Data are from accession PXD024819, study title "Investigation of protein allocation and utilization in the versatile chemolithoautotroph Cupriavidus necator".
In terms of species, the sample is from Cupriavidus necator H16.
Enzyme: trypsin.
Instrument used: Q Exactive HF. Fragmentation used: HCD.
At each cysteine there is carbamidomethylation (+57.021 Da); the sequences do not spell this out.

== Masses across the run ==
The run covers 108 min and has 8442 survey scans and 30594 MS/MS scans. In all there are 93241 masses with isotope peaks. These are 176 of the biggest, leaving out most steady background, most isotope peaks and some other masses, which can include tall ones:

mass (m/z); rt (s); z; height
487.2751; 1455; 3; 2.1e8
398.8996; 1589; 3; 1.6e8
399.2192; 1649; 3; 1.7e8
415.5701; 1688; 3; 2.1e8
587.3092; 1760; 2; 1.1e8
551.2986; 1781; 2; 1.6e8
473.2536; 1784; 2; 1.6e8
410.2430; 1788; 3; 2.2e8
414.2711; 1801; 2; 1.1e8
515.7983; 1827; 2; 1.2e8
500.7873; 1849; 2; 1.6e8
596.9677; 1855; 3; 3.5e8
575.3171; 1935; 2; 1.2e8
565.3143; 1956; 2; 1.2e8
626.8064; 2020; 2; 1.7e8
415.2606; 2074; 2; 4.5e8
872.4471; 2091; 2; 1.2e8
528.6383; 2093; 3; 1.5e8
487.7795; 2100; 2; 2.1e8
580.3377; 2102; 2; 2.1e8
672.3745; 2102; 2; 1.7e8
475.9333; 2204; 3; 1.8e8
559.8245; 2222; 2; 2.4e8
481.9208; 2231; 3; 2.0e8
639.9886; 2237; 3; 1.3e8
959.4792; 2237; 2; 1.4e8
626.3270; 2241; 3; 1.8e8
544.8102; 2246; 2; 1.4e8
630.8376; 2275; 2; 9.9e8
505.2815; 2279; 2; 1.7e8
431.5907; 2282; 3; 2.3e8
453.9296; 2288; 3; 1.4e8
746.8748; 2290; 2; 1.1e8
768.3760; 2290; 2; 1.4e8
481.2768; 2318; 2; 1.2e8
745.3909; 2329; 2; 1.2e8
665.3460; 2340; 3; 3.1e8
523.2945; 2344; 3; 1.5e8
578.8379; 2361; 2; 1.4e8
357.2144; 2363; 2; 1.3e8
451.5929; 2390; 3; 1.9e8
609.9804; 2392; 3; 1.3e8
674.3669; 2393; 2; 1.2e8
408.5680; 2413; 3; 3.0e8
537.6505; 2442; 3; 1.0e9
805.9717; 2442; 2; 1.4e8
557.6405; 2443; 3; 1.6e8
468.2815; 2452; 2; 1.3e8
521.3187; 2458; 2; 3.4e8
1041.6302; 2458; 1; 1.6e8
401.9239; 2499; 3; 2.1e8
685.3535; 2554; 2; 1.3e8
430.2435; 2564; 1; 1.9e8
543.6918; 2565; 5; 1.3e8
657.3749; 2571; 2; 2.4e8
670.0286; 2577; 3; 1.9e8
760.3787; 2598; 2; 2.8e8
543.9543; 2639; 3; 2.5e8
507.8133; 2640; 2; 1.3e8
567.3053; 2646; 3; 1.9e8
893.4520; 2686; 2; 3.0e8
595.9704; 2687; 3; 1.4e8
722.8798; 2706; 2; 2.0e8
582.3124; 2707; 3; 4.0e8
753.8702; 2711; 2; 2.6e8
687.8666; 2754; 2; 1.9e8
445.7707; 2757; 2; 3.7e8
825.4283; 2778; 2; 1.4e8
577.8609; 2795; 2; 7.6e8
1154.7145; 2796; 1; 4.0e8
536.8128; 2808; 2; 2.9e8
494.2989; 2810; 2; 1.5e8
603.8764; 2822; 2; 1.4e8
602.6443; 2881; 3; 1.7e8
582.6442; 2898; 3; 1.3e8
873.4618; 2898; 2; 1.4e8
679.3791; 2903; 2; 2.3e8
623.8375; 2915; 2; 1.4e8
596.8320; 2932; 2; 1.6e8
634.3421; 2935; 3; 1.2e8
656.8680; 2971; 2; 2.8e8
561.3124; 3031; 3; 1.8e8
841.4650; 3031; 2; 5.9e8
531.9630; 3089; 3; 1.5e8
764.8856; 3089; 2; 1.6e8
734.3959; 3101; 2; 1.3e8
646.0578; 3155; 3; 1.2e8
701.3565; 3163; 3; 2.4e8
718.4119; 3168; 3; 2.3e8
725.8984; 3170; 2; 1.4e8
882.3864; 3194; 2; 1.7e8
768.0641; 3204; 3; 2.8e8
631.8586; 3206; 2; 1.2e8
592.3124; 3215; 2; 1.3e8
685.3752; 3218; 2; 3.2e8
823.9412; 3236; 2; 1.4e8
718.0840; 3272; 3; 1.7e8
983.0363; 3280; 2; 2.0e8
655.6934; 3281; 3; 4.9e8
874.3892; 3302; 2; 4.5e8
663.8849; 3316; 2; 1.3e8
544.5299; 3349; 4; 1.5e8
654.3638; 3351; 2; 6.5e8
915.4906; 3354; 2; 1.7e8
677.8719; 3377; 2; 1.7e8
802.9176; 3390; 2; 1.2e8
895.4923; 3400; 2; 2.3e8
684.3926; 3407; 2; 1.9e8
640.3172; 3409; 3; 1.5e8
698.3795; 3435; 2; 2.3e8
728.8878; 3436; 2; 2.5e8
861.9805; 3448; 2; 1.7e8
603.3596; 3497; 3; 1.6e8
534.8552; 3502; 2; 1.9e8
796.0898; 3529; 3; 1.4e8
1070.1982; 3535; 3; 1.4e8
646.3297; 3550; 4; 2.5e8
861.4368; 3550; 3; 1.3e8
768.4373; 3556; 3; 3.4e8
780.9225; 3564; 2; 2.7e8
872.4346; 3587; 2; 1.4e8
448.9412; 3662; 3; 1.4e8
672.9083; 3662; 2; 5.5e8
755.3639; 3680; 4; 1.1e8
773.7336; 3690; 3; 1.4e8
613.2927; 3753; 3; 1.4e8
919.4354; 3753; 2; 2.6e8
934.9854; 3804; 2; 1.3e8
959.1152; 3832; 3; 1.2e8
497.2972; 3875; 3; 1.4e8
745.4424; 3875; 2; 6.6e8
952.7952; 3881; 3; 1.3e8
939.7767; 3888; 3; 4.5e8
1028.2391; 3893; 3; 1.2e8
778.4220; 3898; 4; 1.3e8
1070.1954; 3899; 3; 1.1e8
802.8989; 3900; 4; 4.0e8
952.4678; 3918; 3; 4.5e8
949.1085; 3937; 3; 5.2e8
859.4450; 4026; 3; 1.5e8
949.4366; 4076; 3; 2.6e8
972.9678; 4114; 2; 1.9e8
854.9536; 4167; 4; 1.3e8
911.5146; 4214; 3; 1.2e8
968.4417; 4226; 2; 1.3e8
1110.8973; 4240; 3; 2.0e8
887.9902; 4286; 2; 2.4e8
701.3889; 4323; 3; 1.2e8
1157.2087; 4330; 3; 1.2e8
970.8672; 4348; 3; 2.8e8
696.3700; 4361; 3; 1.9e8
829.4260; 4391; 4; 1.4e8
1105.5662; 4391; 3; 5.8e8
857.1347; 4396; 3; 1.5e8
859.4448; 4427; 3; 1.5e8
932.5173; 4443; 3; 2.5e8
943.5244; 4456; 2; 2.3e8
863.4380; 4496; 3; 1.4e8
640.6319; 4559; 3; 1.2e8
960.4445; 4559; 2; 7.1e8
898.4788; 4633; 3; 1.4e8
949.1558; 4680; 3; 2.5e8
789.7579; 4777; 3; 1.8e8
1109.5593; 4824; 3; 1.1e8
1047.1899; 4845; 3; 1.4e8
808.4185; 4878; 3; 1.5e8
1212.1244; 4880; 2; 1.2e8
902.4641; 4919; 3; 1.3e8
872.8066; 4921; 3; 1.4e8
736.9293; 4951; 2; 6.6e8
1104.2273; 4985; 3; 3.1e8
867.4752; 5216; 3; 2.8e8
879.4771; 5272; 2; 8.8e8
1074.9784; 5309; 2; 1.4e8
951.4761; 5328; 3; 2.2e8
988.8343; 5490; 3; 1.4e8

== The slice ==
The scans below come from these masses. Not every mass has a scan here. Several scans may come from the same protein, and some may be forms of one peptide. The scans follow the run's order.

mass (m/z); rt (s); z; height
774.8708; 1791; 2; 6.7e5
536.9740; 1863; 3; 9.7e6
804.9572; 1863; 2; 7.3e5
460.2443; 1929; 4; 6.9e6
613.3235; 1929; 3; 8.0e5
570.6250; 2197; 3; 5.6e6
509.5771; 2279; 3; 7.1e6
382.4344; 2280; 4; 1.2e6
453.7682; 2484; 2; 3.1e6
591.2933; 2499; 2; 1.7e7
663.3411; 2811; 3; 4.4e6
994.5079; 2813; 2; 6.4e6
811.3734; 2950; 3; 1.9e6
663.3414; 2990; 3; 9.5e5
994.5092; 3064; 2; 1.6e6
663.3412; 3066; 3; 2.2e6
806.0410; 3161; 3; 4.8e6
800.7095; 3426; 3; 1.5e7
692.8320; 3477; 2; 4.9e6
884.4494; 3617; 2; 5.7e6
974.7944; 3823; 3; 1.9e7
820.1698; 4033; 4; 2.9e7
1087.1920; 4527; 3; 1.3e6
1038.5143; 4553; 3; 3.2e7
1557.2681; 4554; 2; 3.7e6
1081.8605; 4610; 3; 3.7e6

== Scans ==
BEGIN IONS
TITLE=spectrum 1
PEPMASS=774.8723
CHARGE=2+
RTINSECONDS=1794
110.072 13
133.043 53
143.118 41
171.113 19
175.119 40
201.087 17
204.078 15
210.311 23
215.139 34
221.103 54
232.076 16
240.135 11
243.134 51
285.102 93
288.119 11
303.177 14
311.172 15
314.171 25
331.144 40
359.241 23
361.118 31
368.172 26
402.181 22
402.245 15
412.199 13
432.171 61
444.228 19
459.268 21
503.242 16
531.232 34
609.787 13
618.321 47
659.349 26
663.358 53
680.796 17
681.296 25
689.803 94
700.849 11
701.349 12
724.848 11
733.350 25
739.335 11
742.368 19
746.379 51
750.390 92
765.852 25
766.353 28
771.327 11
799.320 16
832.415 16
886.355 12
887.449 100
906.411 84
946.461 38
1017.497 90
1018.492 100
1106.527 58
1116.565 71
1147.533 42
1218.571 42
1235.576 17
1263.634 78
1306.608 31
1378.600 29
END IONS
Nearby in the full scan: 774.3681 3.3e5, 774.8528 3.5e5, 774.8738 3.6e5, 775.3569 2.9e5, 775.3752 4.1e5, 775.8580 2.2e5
Explained peaks: 133.043 imm. C(cam), 175.119 y1, 215.139 a2, 243.134 b2, 288.119 int AES, 303.177 y2, 314.171 b3, 402.245 y3, 659.349 y6, 746.379 y7, 766.353 prec-NH3^2, 906.411 y8, 1106.527 y10, 1235.576 y11, 1306.608 y12
First choice: LEAESLCSGAEVQR
Assignment confidence: high, 99%
Probably mixed in: AVCAEMHSGFGNLR (2+), giving 171.113 b2, 331.144 b3, 402.181 b4, 459.268 y4, 663.358 y6, 750.390 y7, 799.320 b7, 886.355 b8, 887.449 y8, 1018.492 y9, 1147.533 y10, 1218.571 y11, 1378.600 y12

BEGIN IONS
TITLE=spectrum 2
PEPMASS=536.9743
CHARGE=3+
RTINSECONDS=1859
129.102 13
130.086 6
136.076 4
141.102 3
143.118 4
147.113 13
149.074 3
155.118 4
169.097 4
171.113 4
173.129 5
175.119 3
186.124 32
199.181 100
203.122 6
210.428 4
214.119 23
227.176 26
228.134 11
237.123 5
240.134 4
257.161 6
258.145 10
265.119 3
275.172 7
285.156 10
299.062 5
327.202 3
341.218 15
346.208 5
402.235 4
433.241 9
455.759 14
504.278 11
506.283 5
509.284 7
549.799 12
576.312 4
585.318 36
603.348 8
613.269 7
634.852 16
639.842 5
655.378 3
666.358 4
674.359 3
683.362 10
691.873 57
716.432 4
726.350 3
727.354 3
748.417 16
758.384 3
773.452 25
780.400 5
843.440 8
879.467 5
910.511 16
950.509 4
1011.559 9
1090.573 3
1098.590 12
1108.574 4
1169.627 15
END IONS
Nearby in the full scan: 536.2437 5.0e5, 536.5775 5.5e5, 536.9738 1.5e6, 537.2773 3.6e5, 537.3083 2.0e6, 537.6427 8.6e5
Explained peaks: 129.102 y1-H2O, 130.086 y1-NH3, 143.118 int VA-CO, 147.113 y1, 171.113 int VA, 186.124 int NV-CO, 199.181 a2, 214.119 int NV, 227.176 b2, 228.134 int IN, 257.161 y2-H2O, 258.145 y2-NH3, 275.172 y2, 285.156 int NVA, 327.202 int INV, 341.218 b3, 346.208 y3, 433.241 y4, 455.759 y9^2, 504.278 y5, 506.283 y10^2, 549.799 y11^2, 576.312 y12-H2O^2, 585.318 y12^2, 603.348 y6, 634.852 y13^2, 683.362 y14-NH3^2, 691.873 y14^2, 716.432 y7, 748.417 y15^2, 773.452 y8, 910.511 y9, 1011.559 y10, 1098.590 y11, 1169.627 y12
First choice: IINVASTHGLVASAQK
Assignment confidence: high, 99%

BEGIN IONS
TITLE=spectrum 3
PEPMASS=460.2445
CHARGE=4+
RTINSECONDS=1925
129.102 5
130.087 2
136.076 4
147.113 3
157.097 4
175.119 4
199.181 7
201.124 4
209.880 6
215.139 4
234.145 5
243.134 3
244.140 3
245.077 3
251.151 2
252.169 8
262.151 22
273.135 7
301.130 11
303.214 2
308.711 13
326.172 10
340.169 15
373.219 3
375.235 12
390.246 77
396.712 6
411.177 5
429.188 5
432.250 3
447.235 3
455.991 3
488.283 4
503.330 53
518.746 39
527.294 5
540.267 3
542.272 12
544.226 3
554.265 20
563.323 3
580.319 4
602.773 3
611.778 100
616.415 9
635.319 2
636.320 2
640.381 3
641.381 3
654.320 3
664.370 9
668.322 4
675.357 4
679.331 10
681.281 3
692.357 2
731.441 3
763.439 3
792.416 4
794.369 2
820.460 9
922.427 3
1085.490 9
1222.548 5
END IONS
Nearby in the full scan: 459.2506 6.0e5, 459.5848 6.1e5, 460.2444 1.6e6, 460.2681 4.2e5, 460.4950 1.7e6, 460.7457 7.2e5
Explained peaks: 129.102 y1-H2O, 130.087 y1-NH3, 136.076 imm. Y, 147.113 y1, 201.124 int IS, 215.139 int LE-CO, 243.134 int LE, 244.140 int SR, 245.077 int ED, 251.151 int LH, 252.169 y4^2, 273.135 a2, 301.130 b2, 303.214 y2, 308.711 y5^2, 340.169 b5^2, 373.219 y3-NH3, 390.246 y3, 396.712 b6^2, 411.177 b3-H2O, 429.188 b3, 455.991 prec-NH3^4, 503.330 y4, 518.746 b8^2, 542.272 b4, 554.265 b9^2, 580.319 y10^2, 602.773 b10-H2O^2, 611.778 b10^2, 616.415 y5, 668.322 b11^2, 679.331 b5, 731.441 y6, 792.416 b6, 1222.548 b10
First choice: HYQLHLEDADLISRK
Assignment confidence: high, 99%
Probably mixed in: ARDALLTM(ox)ELAR (3+), giving 175.119 y1, 488.283 y4, 527.294 b5, 635.319 y5, 640.381 b6

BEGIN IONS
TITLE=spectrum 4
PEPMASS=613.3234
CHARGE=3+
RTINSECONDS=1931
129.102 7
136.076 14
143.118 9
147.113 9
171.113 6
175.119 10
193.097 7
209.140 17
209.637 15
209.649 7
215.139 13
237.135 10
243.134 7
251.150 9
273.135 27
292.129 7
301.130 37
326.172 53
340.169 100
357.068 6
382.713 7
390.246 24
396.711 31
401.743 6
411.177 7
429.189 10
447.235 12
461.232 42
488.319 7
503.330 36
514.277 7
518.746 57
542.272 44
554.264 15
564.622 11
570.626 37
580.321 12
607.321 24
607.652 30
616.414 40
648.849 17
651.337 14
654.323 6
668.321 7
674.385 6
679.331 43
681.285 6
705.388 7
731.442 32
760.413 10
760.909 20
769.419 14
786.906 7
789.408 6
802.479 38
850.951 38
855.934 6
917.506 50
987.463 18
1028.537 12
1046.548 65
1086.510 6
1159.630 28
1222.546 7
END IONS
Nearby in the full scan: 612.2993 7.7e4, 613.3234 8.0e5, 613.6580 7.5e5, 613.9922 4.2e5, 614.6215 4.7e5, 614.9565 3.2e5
The same neutral mass as scan 3, at another charge and at about the same time. Shared peaks include scan 3's b10, b11^2, y1, y3, y4, y5, y6 and y10^2.
Explained peaks: 129.102 y1-H2O, 136.076 imm. Y, 147.113 y1, 215.139 int LE-CO, 243.134 int LE, 251.150 int LH, 273.135 a2, 292.129 int YQ, 301.130 b2, 340.169 b5^2, 390.246 y3, 396.711 b6^2, 401.743 y7^2, 411.177 b3-H2O, 429.189 b3, 461.232 b7^2, 503.330 y4, 514.277 a4, 518.746 b8^2, 542.272 b4, 554.264 b9^2, 580.321 y10^2, 607.321 prec-H2O^3, 607.652 prec-NH3^3, 616.414 y5, 648.849 y11^2, 651.337 a5, 668.321 b11^2, 679.331 b5, 705.388 y12^2, 731.442 y6, 760.413 y13-H2O^2, 760.909 y13-NH3^2, 769.419 y13^2, 802.479 y7, 850.951 y14^2, 917.506 y8, 1028.537 y9-H2O, 1046.548 y9, 1159.630 y10, 1222.546 b10
First choice: HYQLHLEDADLISRK
Assignment confidence: high, 99%

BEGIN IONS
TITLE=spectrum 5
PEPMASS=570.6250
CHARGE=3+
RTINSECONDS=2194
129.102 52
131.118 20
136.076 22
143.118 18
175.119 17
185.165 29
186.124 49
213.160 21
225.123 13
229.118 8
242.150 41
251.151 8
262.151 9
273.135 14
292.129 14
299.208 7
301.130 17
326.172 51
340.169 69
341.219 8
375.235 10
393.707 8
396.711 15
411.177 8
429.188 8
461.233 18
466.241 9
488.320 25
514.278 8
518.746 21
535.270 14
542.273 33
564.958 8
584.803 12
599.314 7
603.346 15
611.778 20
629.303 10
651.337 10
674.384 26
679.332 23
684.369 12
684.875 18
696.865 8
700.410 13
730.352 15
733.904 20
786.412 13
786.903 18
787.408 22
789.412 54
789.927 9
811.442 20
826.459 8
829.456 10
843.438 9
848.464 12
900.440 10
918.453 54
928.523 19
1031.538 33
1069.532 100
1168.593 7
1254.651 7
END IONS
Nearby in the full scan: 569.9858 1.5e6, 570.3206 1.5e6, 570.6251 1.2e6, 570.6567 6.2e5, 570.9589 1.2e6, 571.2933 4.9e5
Relative to scan 4, this peptide measures about 128.10 Da lighter. Recurring here: scan 4's b2, b3, b4, b5, b5^2, b6^2, b7^2 and b8^2. Moved by the same mass: scan 4's y3 to 262.151 (y2 here), y4 to 375.235 (y3 here), y5 to 488.320 (y4 here), y6 to 603.346 (y5 here), y7 to 674.384 (y6 here).
Explained peaks: 136.076 imm. Y, 175.119 y1, 229.118 int DL, 242.150 int QL, 251.151 int LH, 262.151 y2, 273.135 a2, 292.129 int YQ, 301.130 b2, 340.169 b5^2, 375.235 y3, 396.711 b6^2, 411.177 b3-H2O, 429.188 b3, 461.233 b7^2, 488.320 y4, 514.278 a4, 518.746 b8^2, 542.273 b4, 584.803 y10^2, 603.346 y5, 611.778 b10^2, 651.337 a5, 674.384 y6, 679.332 b5, 696.865 y12-NH3^2, 786.903 y13^2, 787.408 y13^2 13C, 789.412 y7, 900.440 y8-H2O, 918.453 y8, 1031.538 y9, 1168.593 y10
First choice: HYQLHLEDADLISR
Assignment confidence: high, 99%

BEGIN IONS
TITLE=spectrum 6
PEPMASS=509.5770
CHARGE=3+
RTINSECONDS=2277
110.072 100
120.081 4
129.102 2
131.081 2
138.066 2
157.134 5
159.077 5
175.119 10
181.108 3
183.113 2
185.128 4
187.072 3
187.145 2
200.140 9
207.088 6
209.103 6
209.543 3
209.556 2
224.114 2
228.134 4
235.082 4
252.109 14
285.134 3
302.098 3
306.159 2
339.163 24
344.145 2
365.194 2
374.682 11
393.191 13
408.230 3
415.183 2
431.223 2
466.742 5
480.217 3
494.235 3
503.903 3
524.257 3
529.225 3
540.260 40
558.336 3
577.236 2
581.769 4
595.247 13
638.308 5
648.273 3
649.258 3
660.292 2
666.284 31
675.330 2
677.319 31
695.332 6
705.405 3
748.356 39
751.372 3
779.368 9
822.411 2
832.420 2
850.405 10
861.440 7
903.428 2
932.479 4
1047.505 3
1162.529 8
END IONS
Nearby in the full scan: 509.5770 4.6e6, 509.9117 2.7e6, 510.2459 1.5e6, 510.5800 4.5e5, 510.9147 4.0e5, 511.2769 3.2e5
Explained peaks: 110.072 imm. H, 120.081 imm. F, 157.134 int AI-CO, 159.077 int DA-CO, 175.119 y1, 181.108 int AH-CO, 185.128 int AI, 187.072 int DA, 200.140 int NL-CO, 209.103 int AH, 224.114 a2, 228.134 int NL, 235.082 b2-NH3, 252.109 b2, 285.134 int HF, 302.098 int DDA, 306.159 y2, 339.163 y5^2, 344.145 int LDD, 365.194 b3, 374.682 y6^2, 393.191 y3, 415.183 int LDDA, 431.223 y7^2, 466.742 y8^2, 480.217 b4, 494.235 b9^2, 503.903 prec-NH3^3, 524.257 y9^2, 540.260 y4, 577.236 b5-H2O, 581.769 y10^2, 595.247 b5, 638.308 y11^2, 648.273 b6-H2O, 649.258 b6-NH3, 660.292 y5-NH3, 666.284 b6, 677.319 y5, 695.332 y12^2, 748.356 y6, 751.372 a7, 779.368 b7, 822.411 a8, 850.405 b8, 861.440 y7, 932.479 y8, 1047.505 y9, 1162.529 y10
First choice: HNLDDAIAHFSMR
Assignment confidence: high, 99%

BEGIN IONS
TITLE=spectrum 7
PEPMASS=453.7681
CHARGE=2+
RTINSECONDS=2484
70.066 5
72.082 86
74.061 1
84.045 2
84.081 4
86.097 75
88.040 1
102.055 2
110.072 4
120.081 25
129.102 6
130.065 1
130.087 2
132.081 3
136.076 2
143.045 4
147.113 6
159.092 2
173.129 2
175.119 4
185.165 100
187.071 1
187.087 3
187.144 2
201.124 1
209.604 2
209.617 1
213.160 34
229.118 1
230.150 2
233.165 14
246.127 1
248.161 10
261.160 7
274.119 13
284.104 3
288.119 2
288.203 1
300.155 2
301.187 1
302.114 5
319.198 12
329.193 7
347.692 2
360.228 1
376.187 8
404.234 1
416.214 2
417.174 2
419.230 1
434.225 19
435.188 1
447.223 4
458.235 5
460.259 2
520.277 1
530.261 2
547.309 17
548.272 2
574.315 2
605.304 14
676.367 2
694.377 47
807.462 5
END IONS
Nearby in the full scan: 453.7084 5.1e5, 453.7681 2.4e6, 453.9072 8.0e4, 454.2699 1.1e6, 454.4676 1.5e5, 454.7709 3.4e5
Explained peaks: 72.082 imm. V, 74.061 imm. T, 84.081 imm. K-NH3, 86.097 imm. L/I, 88.040 imm. D, 120.081 imm. F, 129.102 y1-H2O, 130.087 y1-NH3, 147.113 y1, 185.165 a2, 187.071 int DA, 201.124 int ID-CO, 213.160 b2, 229.118 int ID, 230.150 y2-H2O, 233.165 int LF-CO, 248.161 y2, 261.160 int LF, 288.119 int DAT, 300.155 int IDA, 301.187 y3-H2O, 319.198 y3, 347.692 y6^2, 360.228 b3, 376.187 int FID, 404.234 y7^2, 416.214 y4-H2O, 434.225 y4, 447.223 int FIDA, 547.309 y5, 676.367 y6-H2O, 694.377 y6, 807.462 y7
First choice: VLFIDATK
Assignment confidence: high, 99%

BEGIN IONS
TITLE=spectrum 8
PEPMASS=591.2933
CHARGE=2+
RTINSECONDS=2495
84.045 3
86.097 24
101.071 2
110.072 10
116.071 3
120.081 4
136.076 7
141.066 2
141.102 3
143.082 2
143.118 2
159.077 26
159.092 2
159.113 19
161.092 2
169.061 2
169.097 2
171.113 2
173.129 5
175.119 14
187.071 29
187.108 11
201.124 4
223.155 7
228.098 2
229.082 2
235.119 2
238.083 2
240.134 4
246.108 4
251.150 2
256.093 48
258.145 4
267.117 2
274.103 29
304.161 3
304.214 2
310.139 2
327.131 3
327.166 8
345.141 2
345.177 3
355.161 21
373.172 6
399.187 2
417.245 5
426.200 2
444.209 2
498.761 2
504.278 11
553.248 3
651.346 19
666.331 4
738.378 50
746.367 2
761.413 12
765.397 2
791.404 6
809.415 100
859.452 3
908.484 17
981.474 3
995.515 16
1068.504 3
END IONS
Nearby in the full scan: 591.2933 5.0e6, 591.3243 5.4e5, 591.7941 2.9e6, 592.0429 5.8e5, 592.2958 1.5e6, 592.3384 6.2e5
Explained peaks: 84.045 imm. E-H2O, 86.097 imm. L/I, 120.081 imm. F, 143.118 int VA-CO, 159.077 a2, 159.113 int SV-CO, 169.061 b2-H2O, 169.097 int SV-H2O, 171.113 int VA, 173.129 int SL-CO, 175.119 y1, 187.071 b2, 187.108 int SV, 201.124 int SL, 240.134 int ASV-H2O, 246.108 a3, 256.093 b3-H2O, 258.145 int ASV, 274.103 b3, 304.161 y2, 345.177 a4, 355.161 b4-H2O, 373.172 b4, 417.245 y3, 426.200 b5-H2O, 444.209 b5, 504.278 y4, 651.346 y5, 738.378 y6, 791.404 y7-H2O, 809.415 y7, 908.484 y8, 995.515 y9
First choice: DASVASFSLER
Assignment confidence: high, 99%

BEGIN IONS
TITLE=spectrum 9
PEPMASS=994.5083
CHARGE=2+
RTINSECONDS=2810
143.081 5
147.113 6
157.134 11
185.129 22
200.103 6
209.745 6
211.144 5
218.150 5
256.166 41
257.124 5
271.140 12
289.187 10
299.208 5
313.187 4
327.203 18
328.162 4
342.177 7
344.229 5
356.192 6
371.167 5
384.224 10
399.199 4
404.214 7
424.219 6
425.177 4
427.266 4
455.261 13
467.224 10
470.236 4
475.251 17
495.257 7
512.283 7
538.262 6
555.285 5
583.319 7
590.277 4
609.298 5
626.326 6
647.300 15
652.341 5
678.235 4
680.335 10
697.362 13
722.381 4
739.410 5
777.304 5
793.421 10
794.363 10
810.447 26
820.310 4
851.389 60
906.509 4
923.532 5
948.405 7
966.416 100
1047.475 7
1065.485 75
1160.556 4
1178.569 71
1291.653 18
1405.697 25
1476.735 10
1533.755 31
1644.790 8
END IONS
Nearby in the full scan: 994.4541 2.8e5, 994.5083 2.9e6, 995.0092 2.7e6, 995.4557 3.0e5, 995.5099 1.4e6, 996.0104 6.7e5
Explained peaks: 143.081 int AA, 147.113 y1, 157.134 a2, 185.129 b2, 200.103 int AQ, 218.150 y2, 256.166 b3, 257.124 int AQG, 271.140 int AAQ, 289.187 y3, 299.208 a4, 327.203 b4, 328.162 int AAQG, 356.192 int GANI, 371.167 int QGAN, 384.224 int LAAQ, 404.214 y4, 427.266 a5, 455.261 b5, 475.251 y5, 495.257 b6-NH3, 512.283 b6, 583.319 b7, 590.277 y6, 647.300 y7, 680.335 b8-NH3, 697.362 b8, 793.421 b9-NH3, 794.363 y8, 810.447 b9, 851.389 y9, 906.509 b10-NH3, 923.532 b10, 948.405 y10-H2O, 966.416 y10, 1047.475 y11-H2O, 1065.485 y11, 1160.556 y12-H2O, 1178.569 y12, 1291.653 y13, 1405.697 y14, 1476.735 y15, 1533.755 y16, 1644.790 y17-NH3
First choice: ALAAQGANIIVN(deam)GFGDADAAK
Assignment confidence: high, 99%

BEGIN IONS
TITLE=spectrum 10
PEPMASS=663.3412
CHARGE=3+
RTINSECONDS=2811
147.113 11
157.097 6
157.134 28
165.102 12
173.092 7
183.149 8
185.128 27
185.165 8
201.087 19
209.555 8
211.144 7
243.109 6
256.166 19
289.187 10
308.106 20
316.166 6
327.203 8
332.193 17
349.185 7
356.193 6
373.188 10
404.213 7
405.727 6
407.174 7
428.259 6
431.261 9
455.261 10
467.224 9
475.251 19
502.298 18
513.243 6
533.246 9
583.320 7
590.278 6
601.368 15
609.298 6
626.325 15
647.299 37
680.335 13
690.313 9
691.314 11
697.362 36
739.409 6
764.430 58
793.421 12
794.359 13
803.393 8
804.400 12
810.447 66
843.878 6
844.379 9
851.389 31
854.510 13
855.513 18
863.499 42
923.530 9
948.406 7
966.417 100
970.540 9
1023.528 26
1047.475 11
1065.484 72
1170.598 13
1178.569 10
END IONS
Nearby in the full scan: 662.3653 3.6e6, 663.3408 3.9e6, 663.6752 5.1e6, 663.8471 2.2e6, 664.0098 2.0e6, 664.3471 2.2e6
The same neutral mass as scan 9, in a different charge state and at about the same time. The peaks in common include scan 9's y4, y5, y6, y7, y9, y10, y11 and y12.
Explained peaks: 147.113 y1, 157.134 a2, 185.128 b2, 243.109 int GAN, 256.166 b3, 289.187 y3, 327.203 b4, 356.193 int GANI, 404.213 y4, 455.261 b5, 475.251 y5, 533.246 y11^2, 583.320 b7, 590.278 y6, 647.299 y7, 680.335 b8-NH3, 697.362 b8, 793.421 b9-NH3, 810.447 b9, 851.389 y9, 923.530 b10, 948.406 y10-H2O, 966.417 y10, 1047.475 y11-H2O, 1065.484 y11, 1178.569 y12
First choice: ALAAQGANIIVN(deam)GFGDADAAK
Assignment confidence: high, 99%

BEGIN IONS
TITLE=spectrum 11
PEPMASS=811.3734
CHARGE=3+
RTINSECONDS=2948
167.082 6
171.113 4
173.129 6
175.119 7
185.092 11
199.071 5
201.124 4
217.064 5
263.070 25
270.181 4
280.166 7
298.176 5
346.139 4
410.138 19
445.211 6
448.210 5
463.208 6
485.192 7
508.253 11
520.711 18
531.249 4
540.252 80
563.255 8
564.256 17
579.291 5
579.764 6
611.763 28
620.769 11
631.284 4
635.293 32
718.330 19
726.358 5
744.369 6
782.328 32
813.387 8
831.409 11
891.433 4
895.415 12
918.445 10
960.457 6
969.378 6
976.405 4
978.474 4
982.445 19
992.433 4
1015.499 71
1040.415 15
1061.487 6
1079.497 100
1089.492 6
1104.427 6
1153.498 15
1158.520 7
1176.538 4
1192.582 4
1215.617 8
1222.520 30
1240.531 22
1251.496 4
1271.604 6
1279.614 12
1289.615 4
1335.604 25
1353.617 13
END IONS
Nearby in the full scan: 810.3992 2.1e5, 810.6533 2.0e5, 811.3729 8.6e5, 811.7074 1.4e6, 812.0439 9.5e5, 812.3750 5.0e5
Explained peaks: 167.082 int PS-H2O, 173.129 int IS-CO, 175.119 y1, 185.092 int PS, 199.071 b2-CH4SO, 201.124 int IS, 263.070 b2, 280.166 int SIP-H2O, 298.176 int SIP, 346.139 b3-CH4SO, 410.138 b3, 445.211 int PSIM(ox), 448.210 y7^2, 463.208 y3, 485.192 b8^2, 508.253 y9-CH4SO^2, 520.711 b9^2, 531.249 y9-H2O^2, 540.252 y9^2, 564.256 y4, 611.763 b11-H2O^2, 620.769 b11^2, 635.293 y5, 718.330 y6-CH4SO, 782.328 y6, 831.409 y7-CH4SO, 895.415 y7, 918.445 y8-CH4SO, 969.378 b8, 982.445 y8, 1015.499 y9-CH4SO, 1040.415 b9, 1061.487 y9-H2O, 1079.497 y9, 1153.498 b10, 1176.538 b11-CH4SO, 1192.582 y10, 1215.617 y11-CH4SO, 1222.520 b11-H2O, 1240.531 b11, 1279.614 y11, 1289.615 b12-CH4SO, 1335.604 b12-H2O, 1353.617 b12
First choice: M(ox)DFSFTSHAISIPSIM(ox)ATCQR
Assignment confidence: high, 99%

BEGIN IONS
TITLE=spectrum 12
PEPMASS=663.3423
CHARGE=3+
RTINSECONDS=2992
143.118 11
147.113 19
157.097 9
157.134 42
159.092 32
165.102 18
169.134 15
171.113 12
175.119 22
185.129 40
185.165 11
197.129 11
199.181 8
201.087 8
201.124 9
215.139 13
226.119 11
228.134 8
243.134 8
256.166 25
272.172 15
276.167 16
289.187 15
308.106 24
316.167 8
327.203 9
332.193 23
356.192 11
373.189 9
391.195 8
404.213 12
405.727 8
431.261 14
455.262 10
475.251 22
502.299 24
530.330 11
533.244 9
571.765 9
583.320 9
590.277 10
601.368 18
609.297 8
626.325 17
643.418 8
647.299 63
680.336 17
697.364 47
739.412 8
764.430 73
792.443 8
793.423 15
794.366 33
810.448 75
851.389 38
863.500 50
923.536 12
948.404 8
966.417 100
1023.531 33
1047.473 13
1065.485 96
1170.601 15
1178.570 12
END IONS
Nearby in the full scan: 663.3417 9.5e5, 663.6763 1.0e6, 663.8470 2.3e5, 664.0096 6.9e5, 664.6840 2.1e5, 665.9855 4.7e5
The same neutral mass as scan 9, at another charge, but 3 min later. The peaks in common include scan 9's y5, y6, y7, y8, y9, y10, y11 and y12.
Explained peaks: 147.113 y1, 157.134 a2, 185.129 b2, 201.124 y2-NH3, 228.134 int NI, 256.166 b3, 289.187 y3, 327.203 b4, 356.192 int GANI, 404.213 y4, 455.262 b5, 475.251 y5, 533.244 y11^2, 583.320 b7, 590.277 y6, 647.299 y7, 680.336 b8-NH3, 697.364 b8, 792.443 b9-H2O, 793.423 b9-NH3, 794.366 y8, 810.448 b9, 851.389 y9, 923.536 b10, 948.404 y10-H2O, 966.417 y10, 1047.473 y11-H2O, 1065.485 y11, 1178.570 y12
First choice: ALAAQGANIIVN(deam)GFGDADAAK
Assignment confidence: high, 99%

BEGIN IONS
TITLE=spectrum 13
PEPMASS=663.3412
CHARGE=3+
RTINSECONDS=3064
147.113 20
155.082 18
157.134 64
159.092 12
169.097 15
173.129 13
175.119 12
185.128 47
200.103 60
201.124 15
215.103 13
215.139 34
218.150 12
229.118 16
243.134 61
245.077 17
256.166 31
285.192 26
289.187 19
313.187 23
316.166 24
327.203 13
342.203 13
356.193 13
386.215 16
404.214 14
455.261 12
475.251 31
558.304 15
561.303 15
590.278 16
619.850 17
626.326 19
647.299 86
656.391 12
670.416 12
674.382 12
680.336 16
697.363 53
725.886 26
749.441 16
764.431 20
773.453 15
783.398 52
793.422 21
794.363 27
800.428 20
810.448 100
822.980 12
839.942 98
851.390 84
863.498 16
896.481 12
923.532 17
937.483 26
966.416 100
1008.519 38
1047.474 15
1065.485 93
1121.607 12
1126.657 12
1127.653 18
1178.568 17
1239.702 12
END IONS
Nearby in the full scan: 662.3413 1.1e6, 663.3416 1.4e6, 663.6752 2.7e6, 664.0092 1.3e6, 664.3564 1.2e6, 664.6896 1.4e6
The same precursor as scan 10, but 4 min later. Shared peaks include that scan's y4, y5, y6, y7, y9, y10, y11 and y12.
Explained peaks: 147.113 y1, 157.134 a2, 185.128 b2, 200.103 int AQ, 201.124 y2-NH3, 215.103 int VN(deam), 218.150 y2, 256.166 b3, 289.187 y3, 327.203 b4, 356.193 int GANI, 404.214 y4, 455.261 b5, 475.251 y5, 590.278 y6, 647.299 y7, 680.336 b8-NH3, 697.363 b8, 793.422 b9-NH3, 794.363 y8, 810.448 b9, 851.390 y9, 923.532 b10, 966.416 y10, 1047.474 y11-H2O, 1065.485 y11, 1178.568 y12
First choice: ALAAQGANIIVN(deam)GFGDADAAK
Assignment confidence: fairly high, 90%

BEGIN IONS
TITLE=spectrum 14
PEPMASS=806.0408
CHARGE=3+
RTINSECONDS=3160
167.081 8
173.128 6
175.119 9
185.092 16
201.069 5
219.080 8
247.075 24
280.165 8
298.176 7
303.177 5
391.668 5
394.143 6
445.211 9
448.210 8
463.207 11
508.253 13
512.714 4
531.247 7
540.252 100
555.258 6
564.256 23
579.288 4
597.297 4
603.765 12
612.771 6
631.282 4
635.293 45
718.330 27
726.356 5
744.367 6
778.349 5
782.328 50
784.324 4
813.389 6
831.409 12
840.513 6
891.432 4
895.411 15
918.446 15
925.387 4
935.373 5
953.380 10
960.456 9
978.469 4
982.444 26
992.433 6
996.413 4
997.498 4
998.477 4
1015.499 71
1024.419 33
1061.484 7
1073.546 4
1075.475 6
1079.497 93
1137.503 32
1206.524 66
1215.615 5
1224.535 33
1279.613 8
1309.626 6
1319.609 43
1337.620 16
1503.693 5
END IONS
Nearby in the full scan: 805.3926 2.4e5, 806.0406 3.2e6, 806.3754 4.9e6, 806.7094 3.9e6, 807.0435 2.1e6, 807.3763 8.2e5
Compared with scan 11, the neutral mass is about 16.00 Da lighter. Shared peaks include that scan's y5, y6, y7, y7^2, y8, y9, y9^2 and y11. Moved by the same mass, divided by the ion's charge: scan 11's b2 to 247.075, b3 to 394.143, b8 to 953.380, b9 to 1024.419, b9^2 to 512.714.
Explained peaks: 167.081 int PS-H2O, 175.119 y1, 185.092 int PS, 219.080 a2, 247.075 b2, 280.165 int SIP-H2O, 298.176 int SIP, 303.177 y2, 391.668 y6^2, 394.143 b3, 445.211 int PSIM(ox), 448.210 y7^2, 463.207 y3, 508.253 y9-CH4SO^2, 512.714 b9^2, 531.247 y9-H2O^2, 540.252 y9^2, 564.256 y4, 603.765 b11-H2O^2, 612.771 b11^2, 635.293 y5, 718.330 y6-CH4SO, 782.328 y6, 831.409 y7-CH4SO, 895.411 y7, 918.446 y8-CH4SO, 925.387 a8, 935.373 b8-H2O, 953.380 b8, 982.444 y8, 1015.499 y9-CH4SO, 1024.419 b9, 1061.484 y9-H2O, 1079.497 y9, 1137.503 b10, 1206.524 b11-H2O, 1215.615 y11-CH4SO, 1224.535 b11, 1279.613 y11, 1309.626 a12, 1319.609 b12-H2O, 1337.620 b12, 1503.693 b14-H2O
First choice: MDFSFTSHAISIPSIM(ox)ATCQR
Assignment confidence: high, 99%

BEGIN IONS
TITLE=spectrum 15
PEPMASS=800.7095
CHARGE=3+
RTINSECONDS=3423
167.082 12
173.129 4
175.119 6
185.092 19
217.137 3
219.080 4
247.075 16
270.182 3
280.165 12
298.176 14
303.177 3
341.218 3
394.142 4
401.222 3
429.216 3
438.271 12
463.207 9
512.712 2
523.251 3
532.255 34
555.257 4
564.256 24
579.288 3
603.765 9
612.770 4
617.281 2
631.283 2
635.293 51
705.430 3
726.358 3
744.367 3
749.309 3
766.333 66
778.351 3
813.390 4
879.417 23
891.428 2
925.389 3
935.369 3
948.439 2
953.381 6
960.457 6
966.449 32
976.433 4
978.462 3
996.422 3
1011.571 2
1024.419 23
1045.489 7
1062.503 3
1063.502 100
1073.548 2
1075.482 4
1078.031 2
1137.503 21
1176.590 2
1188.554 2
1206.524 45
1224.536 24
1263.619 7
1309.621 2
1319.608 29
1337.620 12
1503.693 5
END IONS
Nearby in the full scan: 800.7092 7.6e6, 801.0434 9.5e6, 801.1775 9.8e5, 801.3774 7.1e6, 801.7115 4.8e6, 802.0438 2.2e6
Relative to scan 14, the neutral mass is about 15.99 Da lighter. Shared peaks include scan 14's b11, b11^2, b12, y1, y2, y3, y4 and y5. Moved by the same mass, divided by the ion's charge: scan 14's y6 to 766.333, y7 to 879.417, y8 to 966.449, y9 to 1063.502, y9^2 to 532.255.
Explained peaks: 167.082 int PS-H2O, 175.119 y1, 185.092 int PS, 219.080 a2, 247.075 b2, 280.165 int SIP-H2O, 298.176 int SIP, 303.177 y2, 394.142 b3, 429.216 int PSIM, 463.207 y3, 512.712 b9^2, 523.251 y9-H2O^2, 532.255 y9^2, 564.256 y4, 603.765 b11-H2O^2, 612.770 b11^2, 617.281 y5-H2O, 635.293 y5, 749.309 y6-NH3, 766.333 y6, 879.417 y7, 925.389 a8, 935.369 b8-H2O, 948.439 y8-H2O, 953.381 b8, 960.457 b18-H2O^2, 966.449 y8, 996.422 a9, 1024.419 b9, 1045.489 y9-H2O, 1063.502 y9, 1137.503 b10, 1176.590 y10, 1206.524 b11-H2O, 1224.536 b11, 1263.619 y11, 1309.621 a12, 1319.608 b12-H2O, 1337.620 b12, 1503.693 b14-H2O
First choice: MDFSFTSHAISIPSIMATCQR
Assignment confidence: high, 99%

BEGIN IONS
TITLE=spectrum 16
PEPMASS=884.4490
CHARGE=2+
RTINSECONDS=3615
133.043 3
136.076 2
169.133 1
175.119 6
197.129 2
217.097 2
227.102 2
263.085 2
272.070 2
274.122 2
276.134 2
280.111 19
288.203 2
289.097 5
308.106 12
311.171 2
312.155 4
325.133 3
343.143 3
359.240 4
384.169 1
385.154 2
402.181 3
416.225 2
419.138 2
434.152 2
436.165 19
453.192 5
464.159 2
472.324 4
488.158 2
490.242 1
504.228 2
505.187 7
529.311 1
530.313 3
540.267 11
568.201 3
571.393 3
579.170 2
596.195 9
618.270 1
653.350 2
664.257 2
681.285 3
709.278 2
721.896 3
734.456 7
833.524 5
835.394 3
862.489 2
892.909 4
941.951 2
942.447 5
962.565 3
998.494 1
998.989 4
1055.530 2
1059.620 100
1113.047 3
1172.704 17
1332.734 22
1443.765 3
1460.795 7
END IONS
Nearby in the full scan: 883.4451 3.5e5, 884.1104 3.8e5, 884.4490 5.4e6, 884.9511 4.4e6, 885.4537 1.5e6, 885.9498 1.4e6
Explained peaks: 133.043 a1, 136.076 imm. Y, 175.119 y1, 227.102 int PE, 274.122 int CL, 276.134 int FQ, 280.111 a2, 288.203 y2, 289.097 int QC, 308.106 b2, 359.240 y3, 402.181 int QCL, 419.138 b3-NH3, 436.165 b3, 472.324 y4, 530.313 y9^2, 568.201 a4, 571.393 y5, 579.170 b4-NH3, 596.195 b4, 681.285 a5, 709.278 b5, 721.896 y12-H2O^2, 734.456 y6, 833.524 y7, 962.565 y8, 1059.620 y9, 1172.704 y10, 1332.734 y11, 1443.765 y12-NH3, 1460.795 y12
First choice: CFQCLPEVYVLAIR
Assignment confidence: high, 99%

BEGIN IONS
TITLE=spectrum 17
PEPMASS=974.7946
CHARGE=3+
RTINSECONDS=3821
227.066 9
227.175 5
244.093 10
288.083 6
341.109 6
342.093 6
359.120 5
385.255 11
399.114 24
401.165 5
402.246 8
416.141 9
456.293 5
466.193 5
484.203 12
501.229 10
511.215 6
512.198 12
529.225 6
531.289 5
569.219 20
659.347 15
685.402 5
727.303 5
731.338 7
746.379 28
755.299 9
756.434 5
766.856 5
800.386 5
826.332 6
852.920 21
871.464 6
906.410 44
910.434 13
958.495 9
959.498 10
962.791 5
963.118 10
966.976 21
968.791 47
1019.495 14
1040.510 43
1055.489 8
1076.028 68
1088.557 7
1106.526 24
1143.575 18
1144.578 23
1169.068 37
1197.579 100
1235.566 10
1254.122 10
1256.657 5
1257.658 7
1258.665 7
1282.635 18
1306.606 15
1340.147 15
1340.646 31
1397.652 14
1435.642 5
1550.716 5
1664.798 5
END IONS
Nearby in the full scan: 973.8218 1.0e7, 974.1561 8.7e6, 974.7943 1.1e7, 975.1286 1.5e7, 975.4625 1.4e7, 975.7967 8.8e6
Against scan 1, this peptide measures about 1373.63 Da heavier. The peaks in common include that scan's y3, y6, y7, y8, y10, y11 and y12.
Explained peaks: 227.066 b2-NH3, 244.093 b2, 288.083 int DDG, 341.109 b3-H2O, 342.093 b3-NH3, 359.120 b3, 399.114 b4-NH3, 401.165 int DDGL, 402.246 y3, 416.141 b4, 501.229 a5, 511.215 b5-H2O, 512.198 b5-NH3, 529.225 b5, 531.289 y4, 569.219 b6-NH3, 659.347 y6, 746.379 y7, 755.299 b7-NH3, 826.332 b8-NH3, 852.920 y15^2, 906.410 y8, 910.434 y16^2, 966.976 y17^2, 968.791 prec-H2O^3, 1019.495 y9, 1040.510 y18^2, 1076.028 y19^2, 1106.526 y10, 1169.068 y20^2, 1197.579 y21^2, 1235.566 y11, 1254.122 y22^2, 1282.635 y23^2, 1306.606 y12, 1340.147 y24^2, 1340.646 y24^2 13C, 1397.652 y25^2, 1435.642 y13
First choice: QDDGLGWAFIDRLEAESLCSGAEVQR
Assignment confidence: high, 99%

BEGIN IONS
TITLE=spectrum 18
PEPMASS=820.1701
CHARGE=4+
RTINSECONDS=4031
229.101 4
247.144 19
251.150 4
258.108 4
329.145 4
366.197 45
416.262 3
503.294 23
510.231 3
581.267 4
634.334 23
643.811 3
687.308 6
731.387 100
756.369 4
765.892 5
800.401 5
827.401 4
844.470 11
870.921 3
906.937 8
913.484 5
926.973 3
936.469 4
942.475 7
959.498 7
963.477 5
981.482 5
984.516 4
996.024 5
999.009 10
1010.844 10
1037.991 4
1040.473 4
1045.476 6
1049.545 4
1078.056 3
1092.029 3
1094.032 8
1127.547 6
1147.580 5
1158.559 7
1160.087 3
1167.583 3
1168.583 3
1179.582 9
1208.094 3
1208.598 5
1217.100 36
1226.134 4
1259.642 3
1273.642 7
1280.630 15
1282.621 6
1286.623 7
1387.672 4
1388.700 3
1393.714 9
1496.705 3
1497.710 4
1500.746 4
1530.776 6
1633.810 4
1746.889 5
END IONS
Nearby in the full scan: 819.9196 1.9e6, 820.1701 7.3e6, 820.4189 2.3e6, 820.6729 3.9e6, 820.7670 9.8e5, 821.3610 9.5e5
Explained peaks: nothing assigned
First choice: no confident match

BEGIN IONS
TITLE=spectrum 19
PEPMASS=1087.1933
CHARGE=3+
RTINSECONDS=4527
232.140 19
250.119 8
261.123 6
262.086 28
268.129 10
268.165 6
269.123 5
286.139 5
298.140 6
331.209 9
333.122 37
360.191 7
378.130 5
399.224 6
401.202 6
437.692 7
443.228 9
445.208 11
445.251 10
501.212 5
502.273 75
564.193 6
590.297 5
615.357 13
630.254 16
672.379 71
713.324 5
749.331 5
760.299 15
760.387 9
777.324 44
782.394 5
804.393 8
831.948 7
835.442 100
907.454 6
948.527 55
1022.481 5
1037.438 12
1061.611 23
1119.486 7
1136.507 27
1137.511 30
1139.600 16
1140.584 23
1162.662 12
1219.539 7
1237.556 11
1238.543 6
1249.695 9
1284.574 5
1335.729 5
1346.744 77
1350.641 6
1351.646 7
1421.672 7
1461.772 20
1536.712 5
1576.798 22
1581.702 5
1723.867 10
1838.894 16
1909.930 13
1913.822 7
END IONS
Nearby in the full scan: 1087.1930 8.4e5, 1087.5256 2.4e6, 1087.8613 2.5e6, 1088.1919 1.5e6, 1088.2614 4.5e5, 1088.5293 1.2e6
Explained peaks: 232.140 y2, 261.123 int PY, 262.086 b2, 268.129 int PST-H2O, 269.123 b3-CH4SO, 286.139 int PST, 298.140 int PAE, 331.209 y3, 333.122 b3, 360.191 int PYV, 378.130 int DFD, 399.224 int PSTL, 401.202 int TLAD, 445.208 int PAEF, 445.251 y4, 501.212 b5, 502.273 y5, 615.357 y6, 630.254 b6, 672.379 y7, 713.324 b7-CH4SO, 749.331 a7, 760.299 b7-NH3, 777.324 b7, 835.442 y8, 948.527 y9, 1037.438 b9, 1061.611 y10, 1119.486 b10-NH3, 1136.507 b10, 1137.511 b10 13C, 1162.662 y11, 1219.539 b11-H2O, 1237.556 b11, 1249.695 y12, 1346.744 y13, 1350.641 b12, 1351.646 b12 13C, 1421.672 b13, 1461.772 y14, 1536.712 b14, 1576.798 y15, 1723.867 y16, 1838.894 y17, 1909.930 y18, 1913.822 b17
First choice: M(ox)NAPAEFPYVTLADFDDPSTLIYGIGNVGR
Assignment confidence: high, 99%

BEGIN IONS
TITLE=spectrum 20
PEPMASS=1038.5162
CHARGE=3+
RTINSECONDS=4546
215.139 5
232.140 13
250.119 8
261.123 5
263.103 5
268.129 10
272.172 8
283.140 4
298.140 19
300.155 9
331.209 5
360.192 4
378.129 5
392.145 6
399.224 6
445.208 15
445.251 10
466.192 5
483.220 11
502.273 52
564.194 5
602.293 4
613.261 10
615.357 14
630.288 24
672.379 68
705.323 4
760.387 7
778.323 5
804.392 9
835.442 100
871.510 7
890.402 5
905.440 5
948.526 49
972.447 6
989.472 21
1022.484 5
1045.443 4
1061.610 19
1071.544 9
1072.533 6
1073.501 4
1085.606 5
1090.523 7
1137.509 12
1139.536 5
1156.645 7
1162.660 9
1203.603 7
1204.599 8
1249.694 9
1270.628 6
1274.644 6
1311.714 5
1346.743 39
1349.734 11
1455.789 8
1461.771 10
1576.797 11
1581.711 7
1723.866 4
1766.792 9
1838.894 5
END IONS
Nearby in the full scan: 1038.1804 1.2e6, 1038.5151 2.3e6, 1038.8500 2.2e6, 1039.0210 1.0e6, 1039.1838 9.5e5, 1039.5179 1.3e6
Explained peaks: 215.139 int TL, 232.140 y2, 261.123 int PY, 263.103 int DF, 283.140 b3, 298.140 int PAE, 300.155 int LAD, 331.209 y3, 360.192 int PYV, 378.129 int DFD, 399.224 int PSTL, 445.208 int PAEF, 445.251 y4, 466.192 b5-NH3, 483.220 b5, 502.273 y5, 602.293 a6, 613.261 b6-NH3, 615.357 y6, 630.288 b6, 672.379 y7, 705.323 int PAEFPY, 835.442 y8, 890.402 b8, 948.526 y9, 972.447 b9-NH3, 989.472 b9, 1061.610 y10, 1073.501 b10-NH3, 1090.523 b10, 1162.660 y11, 1203.603 b11, 1204.599 b11 13C, 1249.694 y12, 1274.644 b12, 1346.743 y13, 1461.771 y14, 1576.797 y15, 1723.866 y16, 1766.792 b16, 1838.894 y17
First choice: NAPAEFPYVTLADFDDPSTLIYGIGNVGR selected as M+1
Assignment confidence: high, 99%

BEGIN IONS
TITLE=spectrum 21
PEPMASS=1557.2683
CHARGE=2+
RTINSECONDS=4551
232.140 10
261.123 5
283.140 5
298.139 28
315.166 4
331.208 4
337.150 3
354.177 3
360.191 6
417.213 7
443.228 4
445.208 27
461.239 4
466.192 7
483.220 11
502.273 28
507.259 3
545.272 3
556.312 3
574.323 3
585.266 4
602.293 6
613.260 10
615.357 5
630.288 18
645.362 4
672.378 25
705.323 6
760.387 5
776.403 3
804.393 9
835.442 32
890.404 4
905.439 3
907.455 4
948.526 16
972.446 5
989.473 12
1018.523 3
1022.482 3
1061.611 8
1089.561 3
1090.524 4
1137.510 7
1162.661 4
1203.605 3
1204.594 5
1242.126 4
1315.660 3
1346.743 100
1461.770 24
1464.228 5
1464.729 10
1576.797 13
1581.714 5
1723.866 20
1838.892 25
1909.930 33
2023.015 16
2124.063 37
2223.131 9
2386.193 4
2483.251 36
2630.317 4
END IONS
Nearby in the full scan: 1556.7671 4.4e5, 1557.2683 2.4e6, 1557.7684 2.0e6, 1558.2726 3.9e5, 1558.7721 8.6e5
Explained peaks: 232.140 y2, 261.123 int PY, 283.140 b3, 298.139 int PAE, 331.208 y3, 337.150 b4-NH3, 354.177 b4, 360.191 int PYV, 445.208 int PAEF, 461.239 int PYVT, 466.192 b5-NH3, 483.220 b5, 502.273 y5, 507.259 int FPYV, 574.323 int PYVTL, 602.293 a6, 613.260 b6-NH3, 615.357 y6, 630.288 b6, 645.362 int PYVTLA, 672.378 y7, 705.323 int PAEFPY, 835.442 y8, 890.404 b8, 948.526 y9, 972.446 b9-NH3, 989.473 b9, 1061.611 y10, 1090.524 b10, 1162.661 y11, 1203.605 b11, 1242.126 y23^2, 1315.660 y24^2, 1346.743 y13, 1461.770 y14, 1464.228 y27^2, 1464.729 y27^2 13C, 1576.797 y15, 1723.866 y16, 1838.892 y17, 1909.930 y18, 2023.015 y19, 2124.063 y20, 2223.131 y21, 2386.193 y22, 2483.251 y23, 2630.317 y24
First choice: NAPAEFPYVTLADFDDPSTLIYGIGNVGR selected as M+1
Assignment confidence: high, 99%

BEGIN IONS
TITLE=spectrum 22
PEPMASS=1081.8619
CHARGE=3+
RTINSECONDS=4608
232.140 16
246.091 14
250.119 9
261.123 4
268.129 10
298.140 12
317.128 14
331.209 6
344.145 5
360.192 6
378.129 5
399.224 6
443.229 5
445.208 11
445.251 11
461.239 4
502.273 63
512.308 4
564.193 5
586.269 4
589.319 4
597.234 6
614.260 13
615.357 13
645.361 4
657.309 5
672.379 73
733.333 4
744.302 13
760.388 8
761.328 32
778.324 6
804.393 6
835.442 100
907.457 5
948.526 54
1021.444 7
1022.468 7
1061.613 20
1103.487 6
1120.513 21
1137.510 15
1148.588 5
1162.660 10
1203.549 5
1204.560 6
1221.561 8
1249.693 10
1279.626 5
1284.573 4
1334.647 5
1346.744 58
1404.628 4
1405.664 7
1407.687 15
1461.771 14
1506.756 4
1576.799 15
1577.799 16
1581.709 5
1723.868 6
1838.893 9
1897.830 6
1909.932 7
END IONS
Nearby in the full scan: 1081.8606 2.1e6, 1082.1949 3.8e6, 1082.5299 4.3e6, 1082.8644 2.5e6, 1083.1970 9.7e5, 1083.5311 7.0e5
Against scan 19, the neutral mass is about 15.99 Da lighter. The peaks in common include scan 19's y11, y12, y13, y14, y15, y16, y17 and y18. Shifted by that mass: scan 19's b2 to 246.091, b3 to 317.128, b6 to 614.260, b7 to 761.328, b9 to 1021.444.
Explained peaks: 232.140 y2, 246.091 b2, 261.123 int PY, 298.140 int PAE, 317.128 b3, 331.209 y3, 360.192 int PYV, 378.129 int DFD, 399.224 int PSTL, 445.208 int PAEF, 445.251 y4, 461.239 int PYVT, 502.273 y5, 512.308 int PSTLI, 586.269 a6, 597.234 b6-NH3, 614.260 b6, 615.357 y6, 645.361 int PYVTLA, 672.379 y7, 733.333 a7, 744.302 b7-NH3, 761.328 b7, 835.442 y8, 948.526 y9, 1021.444 b9, 1061.613 y10, 1103.487 b10-NH3, 1120.513 b10, 1162.660 y11, 1203.549 b11-H2O, 1204.560 b11-H2O 13C, 1221.561 b11, 1249.693 y12, 1334.647 b12, 1346.744 y13, 1461.771 y14, 1576.799 y15, 1577.799 y15 13C, 1723.868 y16, 1838.893 y17, 1897.830 b17, 1909.932 y18
First choice: MNAPAEFPYVTLADFDDPSTLIYGIGNVGR
Assignment confidence: high, 99%

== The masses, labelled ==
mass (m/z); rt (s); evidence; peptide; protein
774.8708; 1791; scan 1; LEAESLCSGAEVQR; hoxW
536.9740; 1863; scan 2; IINVASTHGLVASAQK; hbdH1
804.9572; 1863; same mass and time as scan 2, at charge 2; IINVASTHGLVASAQK; hbdH1
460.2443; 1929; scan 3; HYQLHLEDADLISRK; hoxW
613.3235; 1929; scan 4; HYQLHLEDADLISRK; hoxW
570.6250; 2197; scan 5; HYQLHLEDADLISR; hoxW
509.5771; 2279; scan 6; HNLDDAIAHFSMR; hoxW
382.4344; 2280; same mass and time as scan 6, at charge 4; HNLDDAIAHFSMR; hoxW
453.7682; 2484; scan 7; VLFIDATK; hoxW
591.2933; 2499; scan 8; DASVASFSLER; hoxW
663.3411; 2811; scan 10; ALAAQGANIIVN(deam)GFGDADAAK; hbdH1
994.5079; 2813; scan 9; ALAAQGANIIVN(deam)GFGDADAAK; hbdH1
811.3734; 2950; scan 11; M(ox)DFSFTSHAISIPSIM(ox)ATCQR; hoxW
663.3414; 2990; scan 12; ALAAQGANIIVN(deam)GFGDADAAK; hbdH1
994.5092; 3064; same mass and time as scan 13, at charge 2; ALAAQGANIIVN(deam)GFGDADAAK; hbdH1
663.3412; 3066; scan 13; ALAAQGANIIVN(deam)GFGDADAAK; hbdH1
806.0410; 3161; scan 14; MDFSFTSHAISIPSIM(ox)ATCQR; hoxW
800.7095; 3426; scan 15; MDFSFTSHAISIPSIMATCQR; hoxW
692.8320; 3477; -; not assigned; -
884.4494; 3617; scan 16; CFQCLPEVYVLAIR; hoxW
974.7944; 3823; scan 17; QDDGLGWAFIDRLEAESLCSGAEVQR; hoxW
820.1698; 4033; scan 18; not assigned; -
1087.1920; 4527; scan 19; M(ox)NAPAEFPYVTLADFDDPSTLIYGIGNVGR; hoxW
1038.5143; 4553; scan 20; NAPAEFPYVTLADFDDPSTLIYGIGNVGR selected as M+1; hoxW
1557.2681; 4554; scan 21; NAPAEFPYVTLADFDDPSTLIYGIGNVGR selected as M+1; hoxW
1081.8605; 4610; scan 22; MNAPAEFPYVTLADFDDPSTLIYGIGNVGR; hoxW

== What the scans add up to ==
- Scans 1, 3, 4, 5, 6, 7, 8, 11, 14, 15, 16, 17, 19, 20, 21 and 22: 11 peptides of Hydrogenase maturation protease (hoxW, Q79IP0). These scans cover residues 1-71, 74-92, 97-131 and 147-159 of its 165 residues.
- Scans 2, 9, 10, 12 and 13: 2 peptides of D-beta-hydroxybutyrate dehydrogenase (hbdH1, Q9X6U2). These scans cover residues 23-43 and 135-150 of its 258 residues.